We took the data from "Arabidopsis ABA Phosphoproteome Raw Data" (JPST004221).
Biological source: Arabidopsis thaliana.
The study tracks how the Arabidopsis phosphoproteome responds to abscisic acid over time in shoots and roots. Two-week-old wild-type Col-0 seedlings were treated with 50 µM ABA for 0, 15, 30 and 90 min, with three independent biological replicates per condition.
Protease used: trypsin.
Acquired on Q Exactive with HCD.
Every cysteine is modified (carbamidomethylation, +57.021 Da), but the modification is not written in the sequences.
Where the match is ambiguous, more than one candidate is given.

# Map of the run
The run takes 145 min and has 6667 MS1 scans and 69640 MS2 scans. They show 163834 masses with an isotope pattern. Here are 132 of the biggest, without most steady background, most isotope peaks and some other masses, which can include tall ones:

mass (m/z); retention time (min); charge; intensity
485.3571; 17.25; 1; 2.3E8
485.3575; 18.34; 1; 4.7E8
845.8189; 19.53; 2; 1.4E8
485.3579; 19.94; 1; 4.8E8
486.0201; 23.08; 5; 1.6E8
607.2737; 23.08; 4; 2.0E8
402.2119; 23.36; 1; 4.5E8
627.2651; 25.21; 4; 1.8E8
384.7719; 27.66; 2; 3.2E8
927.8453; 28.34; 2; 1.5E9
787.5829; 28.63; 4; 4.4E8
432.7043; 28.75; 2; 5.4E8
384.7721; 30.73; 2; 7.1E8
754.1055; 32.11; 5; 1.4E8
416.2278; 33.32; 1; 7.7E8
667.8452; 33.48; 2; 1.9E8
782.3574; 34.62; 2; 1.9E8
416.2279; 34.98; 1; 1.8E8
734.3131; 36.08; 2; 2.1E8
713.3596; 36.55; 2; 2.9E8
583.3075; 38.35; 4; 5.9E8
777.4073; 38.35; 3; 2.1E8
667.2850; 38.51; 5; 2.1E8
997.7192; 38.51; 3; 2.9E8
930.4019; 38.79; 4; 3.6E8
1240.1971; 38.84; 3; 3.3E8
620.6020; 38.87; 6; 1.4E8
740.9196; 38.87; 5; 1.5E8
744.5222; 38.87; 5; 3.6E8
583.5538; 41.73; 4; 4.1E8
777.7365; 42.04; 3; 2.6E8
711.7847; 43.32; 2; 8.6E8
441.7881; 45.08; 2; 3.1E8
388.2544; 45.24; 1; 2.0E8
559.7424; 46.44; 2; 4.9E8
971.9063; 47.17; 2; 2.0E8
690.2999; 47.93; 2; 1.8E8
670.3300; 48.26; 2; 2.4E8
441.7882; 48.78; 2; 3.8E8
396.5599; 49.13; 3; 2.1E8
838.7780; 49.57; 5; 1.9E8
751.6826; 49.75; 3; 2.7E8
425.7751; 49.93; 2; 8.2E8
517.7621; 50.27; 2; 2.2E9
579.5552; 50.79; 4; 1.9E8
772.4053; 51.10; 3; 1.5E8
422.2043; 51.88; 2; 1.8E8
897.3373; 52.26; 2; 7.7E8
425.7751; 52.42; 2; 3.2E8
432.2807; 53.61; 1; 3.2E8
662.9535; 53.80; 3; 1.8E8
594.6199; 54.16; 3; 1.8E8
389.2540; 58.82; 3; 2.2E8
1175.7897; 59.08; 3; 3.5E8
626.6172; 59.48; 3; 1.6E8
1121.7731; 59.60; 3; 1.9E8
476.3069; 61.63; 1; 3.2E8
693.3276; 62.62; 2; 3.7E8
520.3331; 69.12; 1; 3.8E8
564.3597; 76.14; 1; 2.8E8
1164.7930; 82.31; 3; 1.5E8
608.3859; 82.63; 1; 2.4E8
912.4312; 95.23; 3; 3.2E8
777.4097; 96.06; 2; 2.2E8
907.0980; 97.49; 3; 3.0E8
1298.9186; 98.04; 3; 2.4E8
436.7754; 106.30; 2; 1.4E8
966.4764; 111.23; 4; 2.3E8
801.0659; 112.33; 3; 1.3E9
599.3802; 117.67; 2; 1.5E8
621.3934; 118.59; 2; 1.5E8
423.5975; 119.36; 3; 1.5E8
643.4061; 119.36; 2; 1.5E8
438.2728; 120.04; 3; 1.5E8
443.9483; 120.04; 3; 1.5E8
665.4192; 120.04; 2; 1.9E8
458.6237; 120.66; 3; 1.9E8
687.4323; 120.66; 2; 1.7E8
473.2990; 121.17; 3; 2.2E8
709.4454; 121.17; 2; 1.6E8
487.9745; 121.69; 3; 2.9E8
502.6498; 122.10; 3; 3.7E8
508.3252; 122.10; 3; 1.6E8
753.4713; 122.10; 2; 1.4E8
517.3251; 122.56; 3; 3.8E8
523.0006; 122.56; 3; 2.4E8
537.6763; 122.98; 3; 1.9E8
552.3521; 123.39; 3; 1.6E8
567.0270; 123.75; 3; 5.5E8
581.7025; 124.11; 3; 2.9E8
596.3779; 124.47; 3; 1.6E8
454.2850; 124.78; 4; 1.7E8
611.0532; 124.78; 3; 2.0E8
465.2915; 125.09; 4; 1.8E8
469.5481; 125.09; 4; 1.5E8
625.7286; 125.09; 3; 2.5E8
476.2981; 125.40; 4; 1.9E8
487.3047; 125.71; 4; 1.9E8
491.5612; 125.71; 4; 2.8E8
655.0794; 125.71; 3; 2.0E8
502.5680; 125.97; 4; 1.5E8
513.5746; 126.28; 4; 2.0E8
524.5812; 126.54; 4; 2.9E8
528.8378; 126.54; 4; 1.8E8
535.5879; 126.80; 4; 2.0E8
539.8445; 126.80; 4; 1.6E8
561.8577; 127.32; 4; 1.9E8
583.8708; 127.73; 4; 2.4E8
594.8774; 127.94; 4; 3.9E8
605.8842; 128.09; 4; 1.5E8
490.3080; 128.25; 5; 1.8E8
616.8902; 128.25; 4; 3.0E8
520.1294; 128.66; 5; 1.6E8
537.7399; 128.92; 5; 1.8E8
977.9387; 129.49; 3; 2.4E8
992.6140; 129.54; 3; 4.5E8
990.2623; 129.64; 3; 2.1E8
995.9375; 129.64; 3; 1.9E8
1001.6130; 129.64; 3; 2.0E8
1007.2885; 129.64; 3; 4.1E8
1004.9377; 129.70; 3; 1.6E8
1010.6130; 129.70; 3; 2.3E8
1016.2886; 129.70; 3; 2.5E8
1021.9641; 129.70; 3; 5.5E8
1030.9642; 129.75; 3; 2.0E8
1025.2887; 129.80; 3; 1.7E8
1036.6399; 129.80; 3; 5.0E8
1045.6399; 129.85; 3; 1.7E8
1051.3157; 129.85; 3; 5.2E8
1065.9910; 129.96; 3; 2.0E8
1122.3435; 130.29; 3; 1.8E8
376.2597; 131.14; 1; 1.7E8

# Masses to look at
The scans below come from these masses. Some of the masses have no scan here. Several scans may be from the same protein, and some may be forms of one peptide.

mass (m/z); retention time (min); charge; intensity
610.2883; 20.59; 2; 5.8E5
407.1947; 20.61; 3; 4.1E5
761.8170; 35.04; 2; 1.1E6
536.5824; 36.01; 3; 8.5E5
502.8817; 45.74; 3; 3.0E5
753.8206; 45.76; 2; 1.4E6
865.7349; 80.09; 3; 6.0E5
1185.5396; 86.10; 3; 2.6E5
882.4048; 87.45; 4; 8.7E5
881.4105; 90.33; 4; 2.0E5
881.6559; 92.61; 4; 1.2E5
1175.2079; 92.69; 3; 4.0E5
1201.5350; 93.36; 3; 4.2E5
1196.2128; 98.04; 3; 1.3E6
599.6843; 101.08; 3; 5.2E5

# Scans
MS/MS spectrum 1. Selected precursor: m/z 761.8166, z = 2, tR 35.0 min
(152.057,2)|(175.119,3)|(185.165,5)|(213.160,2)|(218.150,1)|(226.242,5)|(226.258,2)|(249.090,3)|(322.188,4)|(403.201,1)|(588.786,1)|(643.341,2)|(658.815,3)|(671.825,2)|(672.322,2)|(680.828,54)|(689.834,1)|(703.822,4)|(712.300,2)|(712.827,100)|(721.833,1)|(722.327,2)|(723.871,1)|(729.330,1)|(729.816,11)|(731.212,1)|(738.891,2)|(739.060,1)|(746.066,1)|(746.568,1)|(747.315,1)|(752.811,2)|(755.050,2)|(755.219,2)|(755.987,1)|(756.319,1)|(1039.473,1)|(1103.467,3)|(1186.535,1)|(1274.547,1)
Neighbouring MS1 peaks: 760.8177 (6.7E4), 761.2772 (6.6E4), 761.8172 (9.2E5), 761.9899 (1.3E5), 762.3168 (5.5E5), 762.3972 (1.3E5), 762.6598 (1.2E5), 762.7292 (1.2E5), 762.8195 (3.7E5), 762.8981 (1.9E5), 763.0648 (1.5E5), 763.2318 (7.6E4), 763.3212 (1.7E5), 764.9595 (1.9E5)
Best hit: TM(+15.99)LEEERES(+79.97)FR
P(correct): 90%
Close rivals: -
Annotation: y(1) 175.119, b(2) 249.090, y(2) 322.188, y(6)-98^2+ 403.201, y(9)-98^2+ 588.786, prec-98^2+ 712.827, prec-64^2+ 729.816, prec-18^2+ 752.811, y(5)-18 756.319, b(9)-98 1103.467, y(9) 1274.547

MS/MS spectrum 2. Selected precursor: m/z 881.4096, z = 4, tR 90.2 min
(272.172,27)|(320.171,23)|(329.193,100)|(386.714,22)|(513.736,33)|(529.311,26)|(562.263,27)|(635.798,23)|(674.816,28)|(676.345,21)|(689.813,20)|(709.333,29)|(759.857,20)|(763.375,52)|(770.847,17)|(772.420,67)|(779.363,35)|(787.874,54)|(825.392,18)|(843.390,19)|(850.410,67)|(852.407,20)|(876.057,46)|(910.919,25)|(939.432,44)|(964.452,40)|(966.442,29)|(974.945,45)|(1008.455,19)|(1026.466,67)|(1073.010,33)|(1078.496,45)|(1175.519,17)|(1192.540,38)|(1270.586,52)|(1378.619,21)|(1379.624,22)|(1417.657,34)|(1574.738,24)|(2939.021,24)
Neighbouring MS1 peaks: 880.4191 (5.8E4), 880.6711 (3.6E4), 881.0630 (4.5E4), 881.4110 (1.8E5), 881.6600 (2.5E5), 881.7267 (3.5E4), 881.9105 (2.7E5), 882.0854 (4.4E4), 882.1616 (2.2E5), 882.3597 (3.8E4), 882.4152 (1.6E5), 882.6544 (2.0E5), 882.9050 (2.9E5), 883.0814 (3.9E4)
Best hit: YRPASSYNSPFFTTNSGAPVWNNNSSM(+15.99)TVGPR
P(correct): 99%
Close rivals: -
Annotation: y(2) 272.172, b(2) 320.171, y(3) 329.193, b(9)^2+ 513.736, y(5) 529.311, b(10)^2+ 562.263, b(11)^2+ 635.798, y(6) 676.345, y(12)^2+ 689.813, b(12)^2+ 709.333, b(13)^2+ 759.857, y(7) 763.375, y(14)-17^2+ 779.363, y(14)^2+ 787.874, b(7) 825.392, y(16)-17^2+ 843.390, y(8) 850.410, b(16)^2+ 910.919, b(8) 939.432, y(9) 964.452, b(18)-17^2+ 966.442, b(18)^2+ 974.945, b(9)-18 1008.455, b(9) 1026.466, b(20)^2+ 1073.010, y(10) 1078.496, y(11)-17 1175.519, y(11) 1192.540, b(11) 1270.586, y(12) 1378.619, y(12) isotope 1379.624, b(12) 1417.657, y(14) 1574.738

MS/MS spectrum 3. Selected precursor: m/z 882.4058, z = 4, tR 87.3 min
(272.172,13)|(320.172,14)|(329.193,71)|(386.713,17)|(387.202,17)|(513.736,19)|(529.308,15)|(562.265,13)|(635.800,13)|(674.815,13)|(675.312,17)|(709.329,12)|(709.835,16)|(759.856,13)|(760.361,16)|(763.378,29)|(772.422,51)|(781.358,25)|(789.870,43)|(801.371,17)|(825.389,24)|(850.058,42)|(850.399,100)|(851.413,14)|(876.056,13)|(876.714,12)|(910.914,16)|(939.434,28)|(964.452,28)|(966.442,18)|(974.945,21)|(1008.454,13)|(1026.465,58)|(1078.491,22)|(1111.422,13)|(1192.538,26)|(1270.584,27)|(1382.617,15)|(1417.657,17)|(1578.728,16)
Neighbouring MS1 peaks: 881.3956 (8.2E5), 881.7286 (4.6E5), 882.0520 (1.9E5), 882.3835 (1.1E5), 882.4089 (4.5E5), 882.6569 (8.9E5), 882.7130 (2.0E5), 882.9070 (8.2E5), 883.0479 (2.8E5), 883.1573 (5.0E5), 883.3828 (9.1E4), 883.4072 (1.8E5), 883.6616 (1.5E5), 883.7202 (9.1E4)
Relative to scan 2, this peptide measures about 3.98 Da heavier. Recurring here: that scan's b(18)^2+, y(2), y(3), y(5), y(7), y(9), y(10) and y(11). Shifted by that mass, divided by the ion's charge: that scan's y(12) to 1382.617, y(14) to 1578.728, y(14)^2+ to 789.870.
Best hit: YRPASSYNSPFFTTNSGAPVW(+3.99)NNNSSM(+15.99)TVGPR
P(correct): 90%
Close rivals: -
Annotation: y(2) 272.172, b(2) 320.172, y(3) 329.193, internal-PVW(+3.99) 387.202, b(9)^2+ 513.736, y(5) 529.308, b(10)^2+ 562.265, b(11)^2+ 635.800, b(12)^2+ 709.329, b(12)^2+ isotope 709.835, b(13)^2+ 759.856, b(13)^2+ isotope 760.361, y(7) 763.378, y(14)-17^2+ 781.358, y(14)^2+ 789.870, b(14)-18^2+ 801.371, b(7) 825.389, b(16)^2+ 910.914, b(8) 939.434, y(9) 964.452, b(18)^2+ 974.945, b(9)-18 1008.454, b(9) 1026.465, y(10) 1078.491, y(11) 1192.538, b(11) 1270.584, y(12) 1382.617, b(12) 1417.657, y(14) 1578.728

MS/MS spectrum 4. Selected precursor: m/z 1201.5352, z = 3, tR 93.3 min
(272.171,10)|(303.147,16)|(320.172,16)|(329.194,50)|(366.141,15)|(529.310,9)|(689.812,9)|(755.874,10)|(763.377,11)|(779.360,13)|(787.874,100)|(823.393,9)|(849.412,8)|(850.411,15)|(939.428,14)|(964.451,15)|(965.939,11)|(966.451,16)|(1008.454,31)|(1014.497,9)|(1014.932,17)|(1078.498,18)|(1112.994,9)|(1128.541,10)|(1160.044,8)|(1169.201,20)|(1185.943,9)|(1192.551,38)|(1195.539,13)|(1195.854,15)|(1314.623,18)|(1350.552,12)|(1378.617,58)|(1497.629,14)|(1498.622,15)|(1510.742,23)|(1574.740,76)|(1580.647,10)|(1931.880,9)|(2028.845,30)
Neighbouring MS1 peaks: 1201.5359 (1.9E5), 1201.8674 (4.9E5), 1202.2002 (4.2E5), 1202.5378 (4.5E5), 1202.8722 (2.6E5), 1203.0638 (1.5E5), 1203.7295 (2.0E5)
Against scan 2, the neutral mass is about 79.97 Da heavier. Shared peaks include that scan's y(7), y(8), y(9), y(10), y(12), y(12)^2+, y(14) and y(14)^2+. Moved by the same mass, divided by the ion's charge: scan 2's b(11) to 1350.552, b(12) to 1497.629, b(18)^2+ to 1014.932, b(20)^2+ to 1112.994.
Best hit: YRPASSYNS(+79.97)PFFTTNSGAPVWNNNSSM(+15.99)TVGPR
P(correct): 95%
Close rivals: -
Annotation: y(2) 272.171, b(2)-17 303.147, b(2) 320.172, y(3) 329.194, y(5) 529.310, y(12)^2+ 689.812, y(14)-64^2+ 755.874, y(7) 763.377, y(14)-17^2+ 779.360, y(14)^2+ 787.874, y(15)^2+ 823.393, y(8) 850.411, b(8) 939.428, y(9) 964.451, b(18)-98^2+ 965.939, b(9)-98 1008.454, y(10)-64 1014.497, b(18)^2+ 1014.932, y(10) 1078.498, b(20)^2+ 1112.994, y(11)-64 1128.541, prec-18^3+ 1195.539, prec-17^3+ 1195.854, y(12)-64 1314.623, b(11) 1350.552, y(12) 1378.617, b(12) 1497.629, b(12) isotope 1498.622, y(14)-64 1510.742, y(14) 1574.740, b(13)-18 1580.647, b(18) 2028.845

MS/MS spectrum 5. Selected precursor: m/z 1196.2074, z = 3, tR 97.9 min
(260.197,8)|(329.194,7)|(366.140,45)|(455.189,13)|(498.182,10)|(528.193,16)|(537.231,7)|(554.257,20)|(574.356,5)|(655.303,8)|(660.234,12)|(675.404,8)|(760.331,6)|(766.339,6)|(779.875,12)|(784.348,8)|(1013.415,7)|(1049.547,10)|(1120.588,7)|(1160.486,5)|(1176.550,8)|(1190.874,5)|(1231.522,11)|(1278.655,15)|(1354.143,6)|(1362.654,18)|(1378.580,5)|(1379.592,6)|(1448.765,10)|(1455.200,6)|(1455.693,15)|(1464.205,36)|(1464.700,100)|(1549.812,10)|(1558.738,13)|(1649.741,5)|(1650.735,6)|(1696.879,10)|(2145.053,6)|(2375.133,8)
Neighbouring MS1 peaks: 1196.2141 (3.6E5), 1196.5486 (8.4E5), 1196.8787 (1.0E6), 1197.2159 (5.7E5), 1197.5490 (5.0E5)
Best hit: YRPASSYNS(+79.97)PFFTTNSGAPVWNNNSSMTVGPR
P(correct): 35%
Close rivals: YRPAS(+79.97)SYNSPFFTTNSGAPVWNNNSSMTVGPR (5%); YRPASS(+79.97)YNSPFFTTNSGAPVWNNNSSMTVGPR (5%)
Annotation, assuming the first: y(3) 329.194, y(14)^2+ 779.875, y(11) 1176.550, y(14) 1558.738

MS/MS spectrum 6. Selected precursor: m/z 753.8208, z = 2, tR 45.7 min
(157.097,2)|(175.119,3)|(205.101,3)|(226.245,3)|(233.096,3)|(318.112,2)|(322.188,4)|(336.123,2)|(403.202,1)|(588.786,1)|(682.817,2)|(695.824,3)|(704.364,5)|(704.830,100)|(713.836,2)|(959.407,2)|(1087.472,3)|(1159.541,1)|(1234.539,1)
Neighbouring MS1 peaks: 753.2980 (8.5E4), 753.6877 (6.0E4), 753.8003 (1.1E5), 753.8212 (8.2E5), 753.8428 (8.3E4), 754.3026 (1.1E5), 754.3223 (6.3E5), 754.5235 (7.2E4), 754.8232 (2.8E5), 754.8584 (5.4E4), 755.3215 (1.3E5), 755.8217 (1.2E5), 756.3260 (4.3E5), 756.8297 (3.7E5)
Relative to scan 1, this peptide measures about 15.99 Da lighter. The peaks in common include scan 1's y(1) and y(2). Shifted by that mass: scan 1's b(2) to 233.096.
Best hit: TMLEEERES(+79.97)FR
P(correct): 90%
Close rivals: -
Annotation: y(1) 175.119, a(2) 205.101, b(2) 233.096, y(2) 322.188, y(6)-98^2+ 403.202, y(9)-98^2+ 588.786, prec-98^2+ 704.830, b(9)-98 1087.472, b(10)-98 1234.539

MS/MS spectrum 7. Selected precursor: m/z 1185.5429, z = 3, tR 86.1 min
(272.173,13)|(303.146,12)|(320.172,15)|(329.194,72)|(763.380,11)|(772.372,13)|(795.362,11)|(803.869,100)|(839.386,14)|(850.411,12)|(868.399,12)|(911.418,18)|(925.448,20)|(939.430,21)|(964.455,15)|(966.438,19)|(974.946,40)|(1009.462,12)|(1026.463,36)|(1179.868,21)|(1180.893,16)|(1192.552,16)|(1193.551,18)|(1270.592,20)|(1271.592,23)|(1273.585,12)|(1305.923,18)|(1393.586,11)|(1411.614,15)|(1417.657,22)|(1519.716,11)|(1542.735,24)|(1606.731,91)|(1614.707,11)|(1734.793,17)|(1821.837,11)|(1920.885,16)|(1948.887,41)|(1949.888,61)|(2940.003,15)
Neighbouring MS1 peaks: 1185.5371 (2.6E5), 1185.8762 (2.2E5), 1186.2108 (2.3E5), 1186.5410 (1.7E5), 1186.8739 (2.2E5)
Best hit: YRPASSYNSPFFTTNSGAPVW(+31.99)NNNSSM(+15.99)TVGPR
P(correct): 40%
Close rivals: -
Annotation: y(2) 272.173, b(2)-17 303.146, b(2) 320.172, y(3) 329.194, y(7) 763.380, y(14)-17^2+ 795.362, y(14)^2+ 803.869, y(15)^2+ 839.386, y(8) 850.411, y(17)^2+ 911.418, b(8) 939.430, y(9) 964.455, b(18)-17^2+ 966.438, b(18)^2+ 974.946, b(9) 1026.463, prec-17^3+ 1179.868, b(11) 1270.592, b(11) isotope 1271.592, y(12)-17 1393.586, b(12) 1417.657, y(14)-64 1542.735, y(14) 1606.731, y(16) 1734.793, y(17) 1821.837, a(18) 1920.885, b(18) 1948.887, b(18) isotope 1949.888

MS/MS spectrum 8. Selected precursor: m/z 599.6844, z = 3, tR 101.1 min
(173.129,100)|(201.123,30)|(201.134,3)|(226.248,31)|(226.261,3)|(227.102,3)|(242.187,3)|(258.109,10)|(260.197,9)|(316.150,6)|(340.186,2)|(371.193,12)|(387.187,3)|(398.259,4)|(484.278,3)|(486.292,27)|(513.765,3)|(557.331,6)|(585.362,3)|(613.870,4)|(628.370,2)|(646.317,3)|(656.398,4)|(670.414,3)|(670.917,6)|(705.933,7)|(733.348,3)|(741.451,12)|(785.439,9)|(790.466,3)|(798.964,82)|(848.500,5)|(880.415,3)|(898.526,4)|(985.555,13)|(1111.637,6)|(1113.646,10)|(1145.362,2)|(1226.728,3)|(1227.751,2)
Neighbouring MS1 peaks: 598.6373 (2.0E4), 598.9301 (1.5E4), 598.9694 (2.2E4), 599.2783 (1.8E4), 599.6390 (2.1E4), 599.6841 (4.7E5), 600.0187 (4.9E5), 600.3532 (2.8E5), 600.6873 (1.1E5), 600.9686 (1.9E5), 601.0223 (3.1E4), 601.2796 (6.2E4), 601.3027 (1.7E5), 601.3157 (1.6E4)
Best hit: TVDAALIKSIEAVPELK
P(correct): 99%
Close rivals: -
Annotation: a(2) 173.129, b(2) 201.123, internal-PE 227.102, y(2)-18 242.187, internal-DAA 258.109, y(2) 260.197, b(3) 316.150, internal-PEL 340.186, internal-DAAL 371.193, b(4) 387.187, y(9)-18^2+ 484.278, y(4) 486.292, y(10)^2+ 557.331, y(5) 585.362, y(11)^2+ 613.870, y(6) 656.398, y(12)^2+ 670.414, y(13)^2+ 705.933, y(14)^2+ 741.451, y(7) 785.439, y(15)^2+ 798.964, y(16)^2+ 848.500, y(8) 898.526, y(9) 985.555, y(10) 1113.646, y(11) 1226.728

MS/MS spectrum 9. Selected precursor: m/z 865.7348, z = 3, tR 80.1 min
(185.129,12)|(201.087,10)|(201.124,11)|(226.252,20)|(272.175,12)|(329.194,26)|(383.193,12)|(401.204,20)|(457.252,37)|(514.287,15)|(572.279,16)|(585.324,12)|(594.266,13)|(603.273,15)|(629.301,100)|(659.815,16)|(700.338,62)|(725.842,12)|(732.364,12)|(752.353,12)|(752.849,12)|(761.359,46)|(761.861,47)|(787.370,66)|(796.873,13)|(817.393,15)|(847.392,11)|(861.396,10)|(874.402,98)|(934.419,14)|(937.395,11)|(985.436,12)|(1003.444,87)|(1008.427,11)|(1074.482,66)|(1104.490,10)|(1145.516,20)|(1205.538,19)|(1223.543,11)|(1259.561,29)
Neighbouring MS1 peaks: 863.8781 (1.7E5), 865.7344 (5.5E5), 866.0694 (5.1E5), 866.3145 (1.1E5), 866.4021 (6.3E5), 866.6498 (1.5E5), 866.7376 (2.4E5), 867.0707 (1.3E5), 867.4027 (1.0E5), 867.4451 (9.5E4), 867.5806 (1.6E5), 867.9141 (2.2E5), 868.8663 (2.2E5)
Best hit: ALSELAM(+15.99)DSSTTLNAAESSAGDGAGPR
P(correct): 99%
Close rivals: -
Annotation: b(2) 185.129, internal-AE 201.087, internal-LS 201.124, y(2) 272.175, y(3) 329.194, b(4)-18 383.193, b(4) 401.204, y(5) 457.252, b(5) 514.287, y(6) 572.279, b(6) 585.324, y(7) 629.301, y(8) 700.338, b(7) 732.364, y(9) 787.370, b(8) 847.392, y(10) 874.402, b(9) 934.419, y(11)-18 985.436, y(11) 1003.444, y(12) 1074.482, b(11)-18 1104.490, y(13) 1145.516, b(12)-18 1205.538, b(12) 1223.543, y(14) 1259.561

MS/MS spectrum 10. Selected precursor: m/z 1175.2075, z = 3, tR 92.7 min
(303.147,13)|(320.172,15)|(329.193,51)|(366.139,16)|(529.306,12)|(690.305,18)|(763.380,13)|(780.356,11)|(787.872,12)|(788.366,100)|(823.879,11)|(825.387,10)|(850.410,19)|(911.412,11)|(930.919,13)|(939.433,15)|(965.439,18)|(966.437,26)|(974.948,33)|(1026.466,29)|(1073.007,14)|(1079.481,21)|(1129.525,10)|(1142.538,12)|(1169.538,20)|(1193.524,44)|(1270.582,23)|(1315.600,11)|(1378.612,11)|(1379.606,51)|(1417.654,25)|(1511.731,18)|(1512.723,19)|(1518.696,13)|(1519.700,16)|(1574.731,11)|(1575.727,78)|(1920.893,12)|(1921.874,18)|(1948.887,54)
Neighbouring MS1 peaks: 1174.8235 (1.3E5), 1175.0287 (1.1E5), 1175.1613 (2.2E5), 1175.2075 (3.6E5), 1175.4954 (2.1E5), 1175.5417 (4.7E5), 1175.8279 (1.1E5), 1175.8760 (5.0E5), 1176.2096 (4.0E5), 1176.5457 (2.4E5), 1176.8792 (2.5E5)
Compared with scan 2, the neutral mass is about 0.99 Da heavier. The peaks in common include scan 2's b(11), b(12), b(18)^2+, b(20)^2+, y(3), y(5), y(7) and y(8). Moved by the same mass, divided by the ion's charge: scan 2's y(9) to 965.439, y(10) to 1079.481, y(11) to 1193.524, y(12) to 1379.606, y(12)^2+ to 690.305.
Best hit: YRPASSYNSPFFTTNSGAPVWNNN(+0.98)SSM(+15.99)TVGPR
P(correct): 95%
Close rivals: -
Annotation: b(2)-17 303.147, b(2) 320.172, y(3) 329.193, y(5) 529.306, y(12)^2+ 690.305, y(7) 763.380, y(14)^2+ 788.366, y(15)^2+ 823.879, b(7) 825.387, y(8) 850.410, b(17)-17^2+ 930.919, b(8) 939.433, y(9) 965.439, b(18)-17^2+ 966.437, b(18)^2+ 974.948, b(9) 1026.466, b(20)^2+ 1073.007, y(10) 1079.481, y(11)-64 1129.525, prec-17^3+ 1169.538, y(11) 1193.524, b(11) 1270.582, y(12)-64 1315.600, y(12) 1379.606, b(12) 1417.654, y(14)-64 1511.731, y(14)-64 isotope 1512.723, b(13) 1518.696, b(13) isotope 1519.700, y(14) 1575.727, a(18) 1920.893, b(18) 1948.887

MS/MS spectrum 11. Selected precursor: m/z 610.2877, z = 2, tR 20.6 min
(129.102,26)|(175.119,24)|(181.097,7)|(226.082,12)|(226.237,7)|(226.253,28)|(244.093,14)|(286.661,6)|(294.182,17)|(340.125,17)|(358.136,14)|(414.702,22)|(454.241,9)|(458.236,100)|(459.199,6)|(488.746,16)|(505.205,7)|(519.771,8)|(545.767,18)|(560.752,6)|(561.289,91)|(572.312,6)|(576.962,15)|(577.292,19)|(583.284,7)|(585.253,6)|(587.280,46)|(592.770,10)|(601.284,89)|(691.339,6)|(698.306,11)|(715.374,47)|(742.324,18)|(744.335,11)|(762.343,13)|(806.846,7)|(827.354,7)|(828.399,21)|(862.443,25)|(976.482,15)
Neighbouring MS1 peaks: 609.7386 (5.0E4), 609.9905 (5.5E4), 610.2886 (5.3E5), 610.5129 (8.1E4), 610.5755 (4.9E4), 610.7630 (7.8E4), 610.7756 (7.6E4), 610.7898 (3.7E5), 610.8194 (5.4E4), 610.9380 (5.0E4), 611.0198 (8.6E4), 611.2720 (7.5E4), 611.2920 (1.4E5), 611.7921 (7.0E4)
Best hit: ENNFKEPGER
P(correct): 99%
Close rivals: -
Annotation: y(1) 175.119, b(2)-18 226.082, b(2) 244.093, b(3)-18 340.125, b(3) 358.136, y(4) 458.236, y(8)^2+ 488.746, b(4) 505.205, y(9)^2+ 545.767, y(5) 587.280, prec-18^2+ 601.284, y(6) 715.374, b(6)-18 744.335, b(6) 762.343, y(7) 862.443, y(8) 976.482

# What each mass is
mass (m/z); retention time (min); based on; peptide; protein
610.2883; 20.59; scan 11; ENNFKEPGER; CAT2
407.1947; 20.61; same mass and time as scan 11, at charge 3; ENNFKEPGER; CAT2
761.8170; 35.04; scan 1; TM(+15.99)LEEERES(+79.97)FR; PMI2
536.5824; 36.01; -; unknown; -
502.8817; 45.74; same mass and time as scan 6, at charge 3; TMLEEERES(+79.97)FR; PMI2
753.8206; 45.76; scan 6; TMLEEERES(+79.97)FR; PMI2
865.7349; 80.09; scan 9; ALSELAM(+15.99)DSSTTLNAAESSAGDGAGPR; At3g11710
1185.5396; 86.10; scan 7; YRPASSYNSPFFTTNSGAPVW(+31.99)NNNSSM(+15.99)TVGPR (only a guess); CAT2, if the peptide is right
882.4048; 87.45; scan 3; YRPASSYNSPFFTTNSGAPVW(+3.99)NNNSSM(+15.99)TVGPR; CAT2
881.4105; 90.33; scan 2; YRPASSYNSPFFTTNSGAPVWNNNSSM(+15.99)TVGPR; CAT2
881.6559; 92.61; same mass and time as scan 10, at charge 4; YRPASSYNSPFFTTNSGAPVWNNN(+0.98)SSM(+15.99)TVGPR; CAT2
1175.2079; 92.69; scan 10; YRPASSYNSPFFTTNSGAPVWNNN(+0.98)SSM(+15.99)TVGPR; CAT2
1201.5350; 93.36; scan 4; YRPASSYNS(+79.97)PFFTTNSGAPVWNNNSSM(+15.99)TVGPR; CAT2
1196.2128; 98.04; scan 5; YRPASSYNS(+79.97)PFFTTNSGAPVWNNNSSMTVGPR (only a guess); CAT2, if the peptide is right
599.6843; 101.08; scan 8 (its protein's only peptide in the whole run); TVDAALIKSIEAVPELK; RPL6A (rests on one peptide)

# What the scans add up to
- Scans 2, 3, 4, 10 and 11: 2 peptides of Catalase-2 (CAT2, P25819). These scans cover residues 6-37 and 425-434 of its 492 residues. Scans 5 and 7 may belong here too.